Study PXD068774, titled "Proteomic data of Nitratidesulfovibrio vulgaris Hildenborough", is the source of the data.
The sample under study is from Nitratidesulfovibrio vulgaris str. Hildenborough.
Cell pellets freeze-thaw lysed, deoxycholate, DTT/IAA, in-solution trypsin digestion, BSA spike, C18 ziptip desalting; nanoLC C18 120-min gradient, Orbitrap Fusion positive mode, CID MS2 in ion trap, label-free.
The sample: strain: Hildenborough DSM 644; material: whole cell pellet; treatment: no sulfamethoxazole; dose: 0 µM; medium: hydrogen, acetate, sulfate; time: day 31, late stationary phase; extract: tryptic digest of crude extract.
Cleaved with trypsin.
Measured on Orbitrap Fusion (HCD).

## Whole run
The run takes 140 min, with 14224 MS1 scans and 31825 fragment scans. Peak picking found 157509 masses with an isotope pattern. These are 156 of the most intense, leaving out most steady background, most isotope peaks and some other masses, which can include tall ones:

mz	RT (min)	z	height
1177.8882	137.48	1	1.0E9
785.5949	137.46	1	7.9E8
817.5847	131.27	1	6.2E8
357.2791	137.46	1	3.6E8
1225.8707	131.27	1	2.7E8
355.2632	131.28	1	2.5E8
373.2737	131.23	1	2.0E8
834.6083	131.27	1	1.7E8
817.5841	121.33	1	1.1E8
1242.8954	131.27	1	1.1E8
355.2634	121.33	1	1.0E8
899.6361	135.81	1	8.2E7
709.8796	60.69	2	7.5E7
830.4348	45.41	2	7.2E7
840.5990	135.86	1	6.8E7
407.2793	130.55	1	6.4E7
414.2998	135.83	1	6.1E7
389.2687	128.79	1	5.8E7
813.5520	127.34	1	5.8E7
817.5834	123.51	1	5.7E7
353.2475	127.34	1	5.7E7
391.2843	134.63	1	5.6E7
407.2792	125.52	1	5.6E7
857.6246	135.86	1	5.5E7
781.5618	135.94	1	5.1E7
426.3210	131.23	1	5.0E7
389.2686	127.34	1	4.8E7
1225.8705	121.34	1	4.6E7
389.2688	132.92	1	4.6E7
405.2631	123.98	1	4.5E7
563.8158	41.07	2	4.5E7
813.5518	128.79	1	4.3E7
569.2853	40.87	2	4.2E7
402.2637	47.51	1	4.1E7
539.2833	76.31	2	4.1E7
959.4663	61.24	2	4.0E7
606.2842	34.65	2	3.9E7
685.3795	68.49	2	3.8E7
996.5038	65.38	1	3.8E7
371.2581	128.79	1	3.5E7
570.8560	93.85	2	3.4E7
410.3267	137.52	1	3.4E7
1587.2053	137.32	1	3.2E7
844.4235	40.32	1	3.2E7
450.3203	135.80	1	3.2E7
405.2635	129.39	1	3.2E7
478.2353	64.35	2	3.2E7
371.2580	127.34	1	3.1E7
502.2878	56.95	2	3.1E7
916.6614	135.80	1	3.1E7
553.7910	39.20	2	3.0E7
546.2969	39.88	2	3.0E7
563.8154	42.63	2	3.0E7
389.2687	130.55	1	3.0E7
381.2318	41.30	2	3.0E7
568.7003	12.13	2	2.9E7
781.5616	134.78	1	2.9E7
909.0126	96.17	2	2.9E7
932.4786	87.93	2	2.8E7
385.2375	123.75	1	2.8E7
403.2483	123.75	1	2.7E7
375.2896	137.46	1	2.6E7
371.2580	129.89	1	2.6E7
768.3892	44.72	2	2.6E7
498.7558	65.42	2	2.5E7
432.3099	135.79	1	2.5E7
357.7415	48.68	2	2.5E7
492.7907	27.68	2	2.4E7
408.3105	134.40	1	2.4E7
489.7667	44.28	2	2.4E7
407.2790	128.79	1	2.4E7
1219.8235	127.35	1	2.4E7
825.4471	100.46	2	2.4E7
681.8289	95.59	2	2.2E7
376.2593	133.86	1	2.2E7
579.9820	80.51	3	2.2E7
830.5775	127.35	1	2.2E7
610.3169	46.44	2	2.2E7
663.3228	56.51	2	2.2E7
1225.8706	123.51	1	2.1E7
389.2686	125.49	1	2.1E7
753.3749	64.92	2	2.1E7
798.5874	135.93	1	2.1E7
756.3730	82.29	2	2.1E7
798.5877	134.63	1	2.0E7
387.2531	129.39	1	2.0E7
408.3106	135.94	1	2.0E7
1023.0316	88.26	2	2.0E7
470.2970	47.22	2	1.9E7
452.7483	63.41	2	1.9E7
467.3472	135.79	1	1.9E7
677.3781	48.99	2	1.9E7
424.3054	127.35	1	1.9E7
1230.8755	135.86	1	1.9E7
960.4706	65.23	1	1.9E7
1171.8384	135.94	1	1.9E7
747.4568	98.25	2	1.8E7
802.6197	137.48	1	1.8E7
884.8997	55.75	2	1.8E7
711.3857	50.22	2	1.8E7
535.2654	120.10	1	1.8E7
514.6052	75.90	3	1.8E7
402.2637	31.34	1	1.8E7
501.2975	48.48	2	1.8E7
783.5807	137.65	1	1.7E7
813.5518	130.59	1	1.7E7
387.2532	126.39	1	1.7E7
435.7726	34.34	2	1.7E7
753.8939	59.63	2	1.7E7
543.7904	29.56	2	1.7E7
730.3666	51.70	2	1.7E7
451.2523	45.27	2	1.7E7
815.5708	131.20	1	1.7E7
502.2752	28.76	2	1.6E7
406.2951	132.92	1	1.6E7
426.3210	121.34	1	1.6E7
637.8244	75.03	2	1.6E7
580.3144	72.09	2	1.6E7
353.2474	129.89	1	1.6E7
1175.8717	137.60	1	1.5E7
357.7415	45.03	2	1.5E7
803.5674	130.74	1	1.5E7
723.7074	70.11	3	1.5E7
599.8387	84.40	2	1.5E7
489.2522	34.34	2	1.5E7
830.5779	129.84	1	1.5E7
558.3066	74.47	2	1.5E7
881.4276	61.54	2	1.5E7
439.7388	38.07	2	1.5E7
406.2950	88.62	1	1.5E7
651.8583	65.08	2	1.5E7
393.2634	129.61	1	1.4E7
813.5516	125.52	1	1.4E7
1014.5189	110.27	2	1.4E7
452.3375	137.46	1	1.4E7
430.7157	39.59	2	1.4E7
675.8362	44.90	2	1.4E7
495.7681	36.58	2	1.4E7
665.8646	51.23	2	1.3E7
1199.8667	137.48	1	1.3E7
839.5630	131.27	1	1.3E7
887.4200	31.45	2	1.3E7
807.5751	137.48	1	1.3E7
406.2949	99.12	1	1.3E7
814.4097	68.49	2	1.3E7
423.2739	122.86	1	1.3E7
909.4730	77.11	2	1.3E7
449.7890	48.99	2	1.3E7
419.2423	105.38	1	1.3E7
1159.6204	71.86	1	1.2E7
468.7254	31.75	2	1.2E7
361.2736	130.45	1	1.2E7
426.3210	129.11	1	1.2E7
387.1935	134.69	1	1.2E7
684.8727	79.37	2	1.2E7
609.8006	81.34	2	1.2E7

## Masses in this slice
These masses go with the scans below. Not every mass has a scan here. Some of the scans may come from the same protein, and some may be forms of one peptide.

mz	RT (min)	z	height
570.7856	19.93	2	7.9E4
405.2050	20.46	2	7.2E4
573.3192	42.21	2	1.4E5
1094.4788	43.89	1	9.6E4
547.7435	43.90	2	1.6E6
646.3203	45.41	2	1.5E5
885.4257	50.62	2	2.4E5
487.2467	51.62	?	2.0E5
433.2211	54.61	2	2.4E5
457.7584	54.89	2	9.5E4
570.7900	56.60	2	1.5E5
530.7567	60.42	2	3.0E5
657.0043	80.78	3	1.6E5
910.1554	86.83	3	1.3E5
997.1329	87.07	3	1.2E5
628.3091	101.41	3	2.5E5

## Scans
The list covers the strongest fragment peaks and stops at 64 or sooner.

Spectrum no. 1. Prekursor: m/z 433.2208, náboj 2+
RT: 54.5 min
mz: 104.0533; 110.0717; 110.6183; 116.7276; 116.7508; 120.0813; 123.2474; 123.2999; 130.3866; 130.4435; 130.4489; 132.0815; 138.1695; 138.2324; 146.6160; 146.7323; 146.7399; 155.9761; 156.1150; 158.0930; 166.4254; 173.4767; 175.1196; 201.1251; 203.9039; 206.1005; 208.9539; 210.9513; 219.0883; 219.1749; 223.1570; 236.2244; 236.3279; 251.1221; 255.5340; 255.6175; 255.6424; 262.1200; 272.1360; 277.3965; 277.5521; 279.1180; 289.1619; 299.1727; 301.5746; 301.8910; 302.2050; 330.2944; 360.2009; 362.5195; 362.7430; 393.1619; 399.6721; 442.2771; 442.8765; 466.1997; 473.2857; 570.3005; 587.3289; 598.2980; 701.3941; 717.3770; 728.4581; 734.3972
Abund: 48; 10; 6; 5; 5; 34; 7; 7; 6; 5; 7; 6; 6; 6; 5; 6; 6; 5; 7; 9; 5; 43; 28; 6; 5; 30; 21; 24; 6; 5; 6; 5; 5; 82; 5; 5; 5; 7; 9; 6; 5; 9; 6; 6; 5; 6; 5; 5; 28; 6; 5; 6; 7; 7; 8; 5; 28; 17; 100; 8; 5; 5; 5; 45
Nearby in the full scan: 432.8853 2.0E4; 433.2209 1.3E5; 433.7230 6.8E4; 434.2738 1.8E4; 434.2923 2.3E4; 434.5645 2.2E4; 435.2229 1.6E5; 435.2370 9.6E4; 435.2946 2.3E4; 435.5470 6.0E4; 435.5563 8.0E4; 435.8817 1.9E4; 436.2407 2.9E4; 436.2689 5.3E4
Assignments: 104.0533 M immonium; 120.0813 F immonium; 158.0930 y(1)-NH3; 175.1196 y(1); 251.1221 a(2); 262.1200 int(FN); 272.1360 y(2)-NH3; 279.1180 b(2); 289.1619 y(2); 299.1727 int(NLA); 360.2009 y(3); 393.1619 b(3); 473.2857 y(4); 570.3005 y(5)-NH3; 587.3289 y(5); 717.3770 y(6)-NH3; 734.3972 y(6)
Putative peptide: MFNLANR (confidence 99%)
Protein: CDP-diacylglycerol--glycerol-3-phosphate 3-phosphatidyltransferase (pgsA, Q72AZ4)

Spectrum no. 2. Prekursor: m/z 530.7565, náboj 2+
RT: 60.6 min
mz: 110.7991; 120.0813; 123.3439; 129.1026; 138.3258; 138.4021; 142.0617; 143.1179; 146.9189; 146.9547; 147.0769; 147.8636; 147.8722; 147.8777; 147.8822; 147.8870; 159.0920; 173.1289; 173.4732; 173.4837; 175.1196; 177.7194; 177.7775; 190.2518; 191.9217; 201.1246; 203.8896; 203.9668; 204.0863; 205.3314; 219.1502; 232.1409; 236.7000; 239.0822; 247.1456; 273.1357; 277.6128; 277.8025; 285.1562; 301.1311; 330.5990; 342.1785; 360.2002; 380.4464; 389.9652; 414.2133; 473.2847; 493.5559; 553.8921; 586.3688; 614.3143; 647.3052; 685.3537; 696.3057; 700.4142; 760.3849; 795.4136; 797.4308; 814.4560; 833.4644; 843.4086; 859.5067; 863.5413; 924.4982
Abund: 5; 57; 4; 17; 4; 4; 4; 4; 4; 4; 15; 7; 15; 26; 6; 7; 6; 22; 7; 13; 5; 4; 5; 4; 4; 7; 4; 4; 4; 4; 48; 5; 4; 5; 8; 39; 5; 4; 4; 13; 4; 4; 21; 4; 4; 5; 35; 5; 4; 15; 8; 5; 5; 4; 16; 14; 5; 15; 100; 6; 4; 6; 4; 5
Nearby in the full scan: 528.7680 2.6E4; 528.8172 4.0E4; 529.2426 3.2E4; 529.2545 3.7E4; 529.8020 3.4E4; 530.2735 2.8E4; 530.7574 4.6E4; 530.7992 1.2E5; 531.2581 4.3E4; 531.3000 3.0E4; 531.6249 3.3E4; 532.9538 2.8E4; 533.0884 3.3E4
Assignments: 147.0769 y(2); 159.0920 W immonium; 273.1357 a(2); 301.1311 b(2); 414.2133 b(3); 647.3052 y(7); 760.3849 y(8); 843.4086 b(7)
Putative peptide: NWLDKDAAAG (confidence 90%)
Protein: CDP-diacylglycerol--glycerol-3-phosphate 3-phosphatidyltransferase (pgsA, Q72AZ4)
Probably co-isolated: FVNNLLQGR [z=2] - 175.1196 y(1); 232.1409 y(2); 247.1456 b(2); 360.2002 y(3); 473.2847 y(4); 586.3688 y(5); 700.4142 y(6); 814.4560 y(7)

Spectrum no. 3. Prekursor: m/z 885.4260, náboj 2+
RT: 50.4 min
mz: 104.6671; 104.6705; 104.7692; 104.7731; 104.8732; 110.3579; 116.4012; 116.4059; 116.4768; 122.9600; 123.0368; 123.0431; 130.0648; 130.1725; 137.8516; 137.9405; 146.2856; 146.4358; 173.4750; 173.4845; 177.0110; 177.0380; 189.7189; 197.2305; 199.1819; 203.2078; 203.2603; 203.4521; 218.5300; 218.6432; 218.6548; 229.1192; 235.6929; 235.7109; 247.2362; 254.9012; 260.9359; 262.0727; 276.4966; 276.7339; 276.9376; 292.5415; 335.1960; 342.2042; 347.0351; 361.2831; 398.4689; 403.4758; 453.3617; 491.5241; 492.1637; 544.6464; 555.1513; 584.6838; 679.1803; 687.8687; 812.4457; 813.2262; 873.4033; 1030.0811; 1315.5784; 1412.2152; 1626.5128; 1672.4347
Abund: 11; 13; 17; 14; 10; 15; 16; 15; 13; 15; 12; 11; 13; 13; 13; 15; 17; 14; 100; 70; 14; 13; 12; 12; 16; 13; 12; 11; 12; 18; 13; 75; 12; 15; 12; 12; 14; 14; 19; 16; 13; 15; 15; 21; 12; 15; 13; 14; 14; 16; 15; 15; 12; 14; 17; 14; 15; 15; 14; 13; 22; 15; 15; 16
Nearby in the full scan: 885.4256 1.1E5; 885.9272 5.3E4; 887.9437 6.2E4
Assignments: 229.1192 b(2); 335.1960 y(3); 342.2042 b(3); 1315.5784 y(12)
Putative peptide: VELIASDNDYDISSTK (confidence 90%)
Protein: Hemolysin-type calcium-binding repeat protein (DVU_1012, Q72DB7)

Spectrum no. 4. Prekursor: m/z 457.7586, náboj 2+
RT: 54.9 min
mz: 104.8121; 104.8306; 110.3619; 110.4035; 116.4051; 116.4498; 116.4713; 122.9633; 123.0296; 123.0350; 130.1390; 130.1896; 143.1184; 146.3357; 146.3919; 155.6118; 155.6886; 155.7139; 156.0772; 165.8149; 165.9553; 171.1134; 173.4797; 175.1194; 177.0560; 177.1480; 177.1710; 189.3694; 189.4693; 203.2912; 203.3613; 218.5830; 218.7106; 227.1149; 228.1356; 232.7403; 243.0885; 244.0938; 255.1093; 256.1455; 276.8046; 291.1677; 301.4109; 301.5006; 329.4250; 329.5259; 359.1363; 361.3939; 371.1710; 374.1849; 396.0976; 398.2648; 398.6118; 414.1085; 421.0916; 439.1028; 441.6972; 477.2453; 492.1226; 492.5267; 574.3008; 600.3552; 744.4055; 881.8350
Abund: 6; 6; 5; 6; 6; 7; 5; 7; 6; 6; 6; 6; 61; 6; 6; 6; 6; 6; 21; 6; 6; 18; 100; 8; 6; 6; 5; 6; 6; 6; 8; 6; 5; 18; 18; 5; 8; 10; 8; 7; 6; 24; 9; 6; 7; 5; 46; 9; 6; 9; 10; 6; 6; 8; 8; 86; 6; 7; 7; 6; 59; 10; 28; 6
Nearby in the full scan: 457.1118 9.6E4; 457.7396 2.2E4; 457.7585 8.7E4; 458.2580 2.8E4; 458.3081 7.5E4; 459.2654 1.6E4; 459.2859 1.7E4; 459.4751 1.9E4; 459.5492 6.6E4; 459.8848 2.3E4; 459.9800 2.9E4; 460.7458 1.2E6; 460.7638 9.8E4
Assignments: 143.1184 a(2); 171.1134 b(2); 228.1356 b(3); 291.1677 y(3); 371.1710 int(PWS); 477.2453 y(4); 574.3008 y(5); 744.4055 y(7)
Putative peptide: AVGLPWSGK (confidence 99%)
Protein: Cytochrome c family protein (DVU_3144, Q726G4)

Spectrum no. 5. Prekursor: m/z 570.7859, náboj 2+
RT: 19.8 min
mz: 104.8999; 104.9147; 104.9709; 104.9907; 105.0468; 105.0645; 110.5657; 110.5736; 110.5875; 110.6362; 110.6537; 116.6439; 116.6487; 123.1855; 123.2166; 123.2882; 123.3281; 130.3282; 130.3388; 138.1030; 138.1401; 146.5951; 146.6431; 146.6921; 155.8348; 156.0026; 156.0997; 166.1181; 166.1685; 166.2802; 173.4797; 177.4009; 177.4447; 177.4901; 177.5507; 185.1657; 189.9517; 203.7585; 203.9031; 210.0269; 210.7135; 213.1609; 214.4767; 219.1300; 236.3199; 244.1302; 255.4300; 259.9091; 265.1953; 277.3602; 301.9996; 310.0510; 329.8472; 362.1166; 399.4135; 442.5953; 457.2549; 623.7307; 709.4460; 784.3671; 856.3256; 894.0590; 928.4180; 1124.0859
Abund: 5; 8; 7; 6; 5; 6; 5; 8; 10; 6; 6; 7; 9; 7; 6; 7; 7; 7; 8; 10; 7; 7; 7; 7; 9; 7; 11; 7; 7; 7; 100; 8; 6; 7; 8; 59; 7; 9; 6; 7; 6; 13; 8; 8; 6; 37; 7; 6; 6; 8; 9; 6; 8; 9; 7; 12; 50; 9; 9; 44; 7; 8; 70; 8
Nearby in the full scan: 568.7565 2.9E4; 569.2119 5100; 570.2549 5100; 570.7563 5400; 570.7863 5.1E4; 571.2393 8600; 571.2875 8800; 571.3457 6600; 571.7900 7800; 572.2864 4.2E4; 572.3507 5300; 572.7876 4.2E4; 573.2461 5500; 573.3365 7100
Assignments: 185.1657 a(2); 213.1609 b(2); 457.2549 y(4); 784.3671 y(7); 928.4180 y(9)
Putative peptide: VIGSPDDPNAR (confidence 90%)
Protein: Cytochrome c family protein (DVU_3144, Q726G4)

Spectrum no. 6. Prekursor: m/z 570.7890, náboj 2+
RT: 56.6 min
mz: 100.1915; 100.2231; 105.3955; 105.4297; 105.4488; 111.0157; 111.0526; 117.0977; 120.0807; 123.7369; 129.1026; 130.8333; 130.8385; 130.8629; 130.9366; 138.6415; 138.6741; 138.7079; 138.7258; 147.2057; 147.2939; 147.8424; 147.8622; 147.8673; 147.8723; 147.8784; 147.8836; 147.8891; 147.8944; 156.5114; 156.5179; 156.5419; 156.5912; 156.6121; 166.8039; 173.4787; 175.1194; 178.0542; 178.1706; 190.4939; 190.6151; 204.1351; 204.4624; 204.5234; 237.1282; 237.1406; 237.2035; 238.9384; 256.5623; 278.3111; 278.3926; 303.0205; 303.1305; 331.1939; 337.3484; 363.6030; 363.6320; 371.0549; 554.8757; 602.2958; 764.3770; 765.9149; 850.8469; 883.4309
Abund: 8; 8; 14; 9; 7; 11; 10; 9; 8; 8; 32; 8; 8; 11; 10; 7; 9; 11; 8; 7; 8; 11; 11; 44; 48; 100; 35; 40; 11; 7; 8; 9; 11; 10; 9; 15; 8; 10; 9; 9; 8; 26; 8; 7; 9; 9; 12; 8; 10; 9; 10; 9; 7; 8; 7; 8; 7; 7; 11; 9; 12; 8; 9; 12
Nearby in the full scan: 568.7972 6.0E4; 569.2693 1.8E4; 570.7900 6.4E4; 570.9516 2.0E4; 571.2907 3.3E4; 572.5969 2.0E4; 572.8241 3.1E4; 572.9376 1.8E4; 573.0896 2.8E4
Assignments: 120.0807 F immonium; 129.1026 y(1)-H2O; 204.1351 y(2); 602.2958 b(5); 883.4309 y(8)
Putative peptide: KENMVTSFGK (confidence 90%)
Protein: CDP-diacylglycerol--glycerol-3-phosphate 3-phosphatidyltransferase (pgsA, Q72AZ4)

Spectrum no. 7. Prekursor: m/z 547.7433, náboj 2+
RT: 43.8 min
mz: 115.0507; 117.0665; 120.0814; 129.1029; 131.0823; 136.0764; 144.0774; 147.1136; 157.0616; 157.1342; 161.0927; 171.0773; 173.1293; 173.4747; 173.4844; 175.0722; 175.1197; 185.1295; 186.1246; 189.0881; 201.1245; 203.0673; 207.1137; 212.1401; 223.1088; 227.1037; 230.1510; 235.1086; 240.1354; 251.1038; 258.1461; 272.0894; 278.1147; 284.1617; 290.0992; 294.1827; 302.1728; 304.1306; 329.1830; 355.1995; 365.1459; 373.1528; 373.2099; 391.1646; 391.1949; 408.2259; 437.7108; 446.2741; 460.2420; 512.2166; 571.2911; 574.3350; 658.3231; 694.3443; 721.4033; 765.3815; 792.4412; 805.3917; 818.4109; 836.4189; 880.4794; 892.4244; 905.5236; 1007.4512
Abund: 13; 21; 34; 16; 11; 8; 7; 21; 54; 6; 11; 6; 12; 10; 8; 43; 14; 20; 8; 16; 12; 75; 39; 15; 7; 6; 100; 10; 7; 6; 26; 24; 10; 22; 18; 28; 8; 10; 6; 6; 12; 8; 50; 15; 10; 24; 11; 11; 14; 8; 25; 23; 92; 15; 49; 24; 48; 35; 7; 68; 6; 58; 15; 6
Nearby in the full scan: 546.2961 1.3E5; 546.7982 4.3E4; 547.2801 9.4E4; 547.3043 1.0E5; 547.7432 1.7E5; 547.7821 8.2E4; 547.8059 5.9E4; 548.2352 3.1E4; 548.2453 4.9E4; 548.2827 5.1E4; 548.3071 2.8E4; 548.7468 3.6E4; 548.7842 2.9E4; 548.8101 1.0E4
Assignments: 120.0814 F immonium; 129.1029 y(1)-H2O; 136.0764 Y immonium; 147.1136 y(1); 175.0722 a(2); 203.0673 b(2); 272.0894 b(3)-H2O; 290.0992 b(3); 294.1827 y(2); 365.1459 int(SYN); 408.2259 y(3); 437.7108 y(7)-H2O(2+); 512.2166 int(FSYN); 571.2911 y(4); 658.3231 y(5); 805.3917 y(6); 892.4244 y(7); 1007.4512 y(8)
Putative peptide: SDSFSYNFK (confidence 99%)
Protein: Hemolysin-type calcium-binding repeat protein (DVU_1012, Q72DB7)
Probably co-isolated: TSLAFQTVAR [z=2] - 175.1197 y(1); 189.0881 b(2); 302.1728 b(3); 373.2099 b(4); 446.2741 y(4); 574.3350 y(5); 721.4033 y(6); 792.4412 y(7); 905.5236 y(8)

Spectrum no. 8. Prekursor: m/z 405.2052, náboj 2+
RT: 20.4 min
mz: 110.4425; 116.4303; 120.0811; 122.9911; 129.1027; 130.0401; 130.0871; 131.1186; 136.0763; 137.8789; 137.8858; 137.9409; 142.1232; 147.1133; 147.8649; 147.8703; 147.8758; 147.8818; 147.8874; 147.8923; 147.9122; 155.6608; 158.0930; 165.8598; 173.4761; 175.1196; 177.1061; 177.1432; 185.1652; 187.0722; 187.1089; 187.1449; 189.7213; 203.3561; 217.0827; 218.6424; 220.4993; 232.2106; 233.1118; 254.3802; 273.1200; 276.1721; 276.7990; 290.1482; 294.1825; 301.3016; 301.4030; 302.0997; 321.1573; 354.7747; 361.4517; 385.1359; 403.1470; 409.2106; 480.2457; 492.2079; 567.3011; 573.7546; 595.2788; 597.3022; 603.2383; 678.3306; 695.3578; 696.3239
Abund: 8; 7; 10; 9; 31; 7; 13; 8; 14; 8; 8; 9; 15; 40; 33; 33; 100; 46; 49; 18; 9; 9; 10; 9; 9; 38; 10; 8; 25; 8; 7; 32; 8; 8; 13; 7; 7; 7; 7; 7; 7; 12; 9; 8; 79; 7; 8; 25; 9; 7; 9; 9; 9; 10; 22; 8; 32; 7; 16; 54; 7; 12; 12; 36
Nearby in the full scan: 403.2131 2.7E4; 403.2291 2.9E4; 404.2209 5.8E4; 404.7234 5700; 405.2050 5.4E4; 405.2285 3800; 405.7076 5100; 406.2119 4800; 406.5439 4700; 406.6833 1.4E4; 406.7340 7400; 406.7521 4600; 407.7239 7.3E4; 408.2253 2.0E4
Assignments: 120.0811 F immonium; 129.1027 y(1)-H2O; 130.0871 y(1)-NH3; 147.1133 y(1); 187.1449 a(2); 276.1721 y(2)-H2O; 294.1825 y(2); 302.0997 int(DAD); 403.1470 int(TDAD); 409.2106 y(3); 480.2457 y(4); 595.2788 y(5); 696.3239 y(6)
Putative peptide: ITDADFK (confidence 99%)
Protein: Hemolysin-type calcium-binding repeat protein (DVU_1012, Q72DB7)

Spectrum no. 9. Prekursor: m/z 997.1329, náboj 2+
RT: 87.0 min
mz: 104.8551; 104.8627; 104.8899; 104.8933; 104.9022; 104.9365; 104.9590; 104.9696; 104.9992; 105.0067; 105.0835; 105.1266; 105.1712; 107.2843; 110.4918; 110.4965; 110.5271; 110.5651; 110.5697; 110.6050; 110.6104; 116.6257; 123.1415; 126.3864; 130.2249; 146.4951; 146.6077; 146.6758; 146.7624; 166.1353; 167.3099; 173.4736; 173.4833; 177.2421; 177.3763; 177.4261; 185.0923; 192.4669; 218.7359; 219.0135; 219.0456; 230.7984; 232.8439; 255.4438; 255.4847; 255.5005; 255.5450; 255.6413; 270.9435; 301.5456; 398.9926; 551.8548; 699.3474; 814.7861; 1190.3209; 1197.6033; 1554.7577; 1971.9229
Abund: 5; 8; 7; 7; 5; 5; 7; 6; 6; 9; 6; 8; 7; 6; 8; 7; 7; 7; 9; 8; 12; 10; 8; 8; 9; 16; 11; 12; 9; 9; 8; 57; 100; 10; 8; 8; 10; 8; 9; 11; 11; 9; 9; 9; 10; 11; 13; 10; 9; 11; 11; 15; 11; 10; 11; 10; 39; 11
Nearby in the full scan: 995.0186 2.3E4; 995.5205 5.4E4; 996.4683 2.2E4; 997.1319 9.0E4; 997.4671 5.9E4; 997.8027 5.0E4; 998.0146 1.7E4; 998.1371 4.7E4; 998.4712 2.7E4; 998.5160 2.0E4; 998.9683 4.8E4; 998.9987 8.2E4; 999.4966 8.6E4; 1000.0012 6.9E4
Assignments: no assignments
Putative peptide: unknown

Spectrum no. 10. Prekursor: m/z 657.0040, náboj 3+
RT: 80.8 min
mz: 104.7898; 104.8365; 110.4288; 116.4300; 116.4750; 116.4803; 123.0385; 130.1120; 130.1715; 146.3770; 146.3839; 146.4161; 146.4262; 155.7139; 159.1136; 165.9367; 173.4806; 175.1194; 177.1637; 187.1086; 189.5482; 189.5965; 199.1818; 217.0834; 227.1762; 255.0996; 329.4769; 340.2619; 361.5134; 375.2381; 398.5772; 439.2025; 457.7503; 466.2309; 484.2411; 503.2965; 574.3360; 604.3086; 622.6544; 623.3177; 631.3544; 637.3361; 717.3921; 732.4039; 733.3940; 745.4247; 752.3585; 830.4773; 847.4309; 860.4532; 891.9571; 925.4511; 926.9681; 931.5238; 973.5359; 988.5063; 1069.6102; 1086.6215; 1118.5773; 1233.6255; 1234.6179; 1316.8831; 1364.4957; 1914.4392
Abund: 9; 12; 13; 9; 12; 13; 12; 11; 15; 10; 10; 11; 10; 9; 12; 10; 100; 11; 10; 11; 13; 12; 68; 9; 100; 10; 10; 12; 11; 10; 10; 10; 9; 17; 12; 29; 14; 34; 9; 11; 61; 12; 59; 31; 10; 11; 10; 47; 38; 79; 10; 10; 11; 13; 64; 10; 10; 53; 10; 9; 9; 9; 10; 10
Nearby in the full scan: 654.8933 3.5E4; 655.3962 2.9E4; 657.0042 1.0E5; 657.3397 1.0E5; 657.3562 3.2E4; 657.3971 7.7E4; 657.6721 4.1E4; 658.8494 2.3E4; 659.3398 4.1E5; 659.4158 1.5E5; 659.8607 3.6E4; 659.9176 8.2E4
Assignments: 159.1136 a(2); 175.1194 y(1); 187.1086 b(2); 375.2381 y(3); 466.2309 y(9)-NH3(2+); 503.2965 y(4); 574.3360 y(5); 623.3177 b(6); 631.3544 y(6); 732.4039 y(7); 847.4309 y(8); 891.9571 y(17)(2+); 926.9681 y(18)-NH3(2+); 1118.5773 y(11)
Putative peptide: VSGIEHIDLGTDTGAQTVR (confidence 99%)
Protein: Hemolysin-type calcium-binding repeat protein (DVU_1012, Q72DB7)

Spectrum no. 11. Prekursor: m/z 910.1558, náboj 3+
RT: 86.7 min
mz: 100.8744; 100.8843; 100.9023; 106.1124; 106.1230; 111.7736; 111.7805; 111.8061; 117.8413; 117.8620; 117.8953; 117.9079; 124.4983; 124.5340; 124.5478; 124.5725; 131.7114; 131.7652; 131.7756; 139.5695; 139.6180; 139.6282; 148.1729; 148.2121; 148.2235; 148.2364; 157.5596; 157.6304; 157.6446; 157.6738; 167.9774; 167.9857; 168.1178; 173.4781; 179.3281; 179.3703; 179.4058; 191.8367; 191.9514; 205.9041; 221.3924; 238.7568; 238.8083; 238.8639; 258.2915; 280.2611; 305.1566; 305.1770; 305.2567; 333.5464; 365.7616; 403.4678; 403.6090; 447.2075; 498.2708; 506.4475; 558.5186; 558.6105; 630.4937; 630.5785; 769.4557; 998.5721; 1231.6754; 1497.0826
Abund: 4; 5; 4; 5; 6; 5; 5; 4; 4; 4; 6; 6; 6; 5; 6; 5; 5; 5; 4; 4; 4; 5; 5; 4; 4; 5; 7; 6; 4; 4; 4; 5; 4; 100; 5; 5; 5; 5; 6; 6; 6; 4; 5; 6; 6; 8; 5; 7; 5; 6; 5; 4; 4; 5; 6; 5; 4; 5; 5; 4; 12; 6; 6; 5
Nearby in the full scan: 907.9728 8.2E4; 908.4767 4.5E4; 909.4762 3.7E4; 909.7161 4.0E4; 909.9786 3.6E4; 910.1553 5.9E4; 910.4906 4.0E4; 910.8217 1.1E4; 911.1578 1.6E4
Assignments: 769.4557 y(7); 998.5721 y(9); 1231.6754 b(14)
Putative peptide: ALLGAEGPSGPAPLPETTATQPALLEAR (confidence 55%)
Protein: ABC transporter, ATP-binding protein (DVU_2387, Q729G4), if the peptide is right

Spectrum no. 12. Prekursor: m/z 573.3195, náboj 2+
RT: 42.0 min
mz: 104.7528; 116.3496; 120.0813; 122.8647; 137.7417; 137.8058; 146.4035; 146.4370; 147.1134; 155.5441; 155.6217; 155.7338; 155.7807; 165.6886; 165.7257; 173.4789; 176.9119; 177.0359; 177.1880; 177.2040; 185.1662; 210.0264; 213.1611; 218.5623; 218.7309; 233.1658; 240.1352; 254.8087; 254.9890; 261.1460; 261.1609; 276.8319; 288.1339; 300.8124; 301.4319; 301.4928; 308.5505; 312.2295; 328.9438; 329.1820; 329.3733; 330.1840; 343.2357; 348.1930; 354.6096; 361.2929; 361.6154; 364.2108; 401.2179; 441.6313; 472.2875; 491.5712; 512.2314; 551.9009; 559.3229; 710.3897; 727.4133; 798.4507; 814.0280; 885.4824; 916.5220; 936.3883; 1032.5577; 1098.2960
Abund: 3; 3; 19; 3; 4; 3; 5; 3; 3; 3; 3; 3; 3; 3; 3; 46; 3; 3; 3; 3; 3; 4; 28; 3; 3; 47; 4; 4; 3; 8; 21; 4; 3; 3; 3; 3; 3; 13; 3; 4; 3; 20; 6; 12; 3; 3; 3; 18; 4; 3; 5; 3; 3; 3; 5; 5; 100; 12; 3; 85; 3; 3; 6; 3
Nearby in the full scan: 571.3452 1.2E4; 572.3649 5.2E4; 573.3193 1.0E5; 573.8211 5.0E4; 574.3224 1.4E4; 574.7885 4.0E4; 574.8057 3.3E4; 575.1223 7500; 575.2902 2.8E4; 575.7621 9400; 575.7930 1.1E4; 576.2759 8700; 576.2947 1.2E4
Assignments: 120.0813 F immonium; 233.1658 a(2); 240.1352 int(APA); 261.1609 b(2); 330.1840 b(3)-H2O; 348.1930 b(3); 364.2108 y(7)(2+); 401.2179 b(4)-H2O; 472.2875 y(4); 559.3229 y(5); 710.3897 y(7)-NH3; 727.4133 y(7); 798.4507 y(8); 885.4824 y(9); 1032.5577 y(10)
Putative peptide: IFSAPASPVTR (confidence 99%)
Protein: ABC transporter, ATP-binding protein (DVU_2387, Q729G4)

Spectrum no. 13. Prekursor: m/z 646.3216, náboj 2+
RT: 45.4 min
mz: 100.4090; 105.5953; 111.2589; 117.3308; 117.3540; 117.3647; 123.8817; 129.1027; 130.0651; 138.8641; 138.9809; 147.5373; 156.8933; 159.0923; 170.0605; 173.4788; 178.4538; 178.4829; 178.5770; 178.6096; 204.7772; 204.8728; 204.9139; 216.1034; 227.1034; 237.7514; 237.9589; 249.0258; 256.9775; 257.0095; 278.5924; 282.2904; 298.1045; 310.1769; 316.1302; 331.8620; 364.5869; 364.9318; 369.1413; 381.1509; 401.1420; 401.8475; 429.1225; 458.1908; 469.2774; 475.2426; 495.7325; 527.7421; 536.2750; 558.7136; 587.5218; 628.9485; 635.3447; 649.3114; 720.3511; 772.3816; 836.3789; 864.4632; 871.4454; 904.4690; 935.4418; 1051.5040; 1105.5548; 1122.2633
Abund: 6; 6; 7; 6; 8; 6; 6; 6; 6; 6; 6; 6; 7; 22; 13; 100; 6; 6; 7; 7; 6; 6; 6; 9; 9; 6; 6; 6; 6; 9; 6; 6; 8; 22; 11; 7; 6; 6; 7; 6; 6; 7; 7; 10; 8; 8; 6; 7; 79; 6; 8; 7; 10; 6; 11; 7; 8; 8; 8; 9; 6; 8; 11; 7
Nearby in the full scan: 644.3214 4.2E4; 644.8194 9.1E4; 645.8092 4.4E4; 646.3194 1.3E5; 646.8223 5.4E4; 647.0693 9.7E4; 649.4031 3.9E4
Assignments: 129.1027 y(1)-H2O; 159.0923 W immonium; 310.1769 y(2); 316.1302 b(2); 536.2750 y(4); 635.3447 y(5); 1105.5548 y(9)
Putative peptide: WEQNVVPEYK (confidence 99%)
Protein: Cytochrome c family protein (DVU_3144, Q726G4)

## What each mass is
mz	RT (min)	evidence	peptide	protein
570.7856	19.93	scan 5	VIGSPDDPNAR	Cytochrome c family protein (Q726G4)
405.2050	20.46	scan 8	ITDADFK	Hemolysin-type calcium-binding repeat protein (Q72DB7)
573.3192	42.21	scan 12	IFSAPASPVTR	ABC transporter, ATP-binding protein (Q729G4)
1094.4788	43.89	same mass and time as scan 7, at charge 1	SDSFSYNFK	Hemolysin-type calcium-binding repeat protein (Q72DB7)
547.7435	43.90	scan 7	SDSFSYNFK	Hemolysin-type calcium-binding repeat protein (Q72DB7)
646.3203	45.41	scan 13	WEQNVVPEYK	Cytochrome c family protein (Q726G4)
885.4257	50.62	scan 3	VELIASDNDYDISSTK	Hemolysin-type calcium-binding repeat protein (Q72DB7)
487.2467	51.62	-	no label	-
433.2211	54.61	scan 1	MFNLANR	pgsA
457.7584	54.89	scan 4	AVGLPWSGK	Cytochrome c family protein (Q726G4)
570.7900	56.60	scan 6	KENMVTSFGK	pgsA
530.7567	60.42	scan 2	NWLDKDAAAG	pgsA
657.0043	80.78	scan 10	VSGIEHIDLGTDTGAQTVR	Hemolysin-type calcium-binding repeat protein (Q72DB7)
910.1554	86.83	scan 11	ALLGAEGPSGPAPLPETTATQPALLEAR (uncertain)	ABC transporter, ATP-binding protein (Q729G4), if the peptide is right
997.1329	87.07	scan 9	no label	-
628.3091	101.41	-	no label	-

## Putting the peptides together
- Scans 1, 2 and 6: 3 peptides of CDP-diacylglycerol--glycerol-3-phosphate 3-phosphatidyltransferase (pgsA, Q72AZ4). These scans cover residues 1-7, 54-63 and 176-185 of its 185 residues.
- Scans 3, 7, 8 and 10: 4 peptides of Hemolysin-type calcium-binding repeat protein (DVU_1012, Q72DB7). These scans cover residues 2686-2694, 2701-2716, 2906-2912 and 2942-2960 of its 3038 residues.
- Scans 4, 5 and 13: 3 peptides of Cytochrome c family protein (DVU_3144, Q726G4). These scans cover residues 357-366, 392-402 and 451-459 of its 542 residues.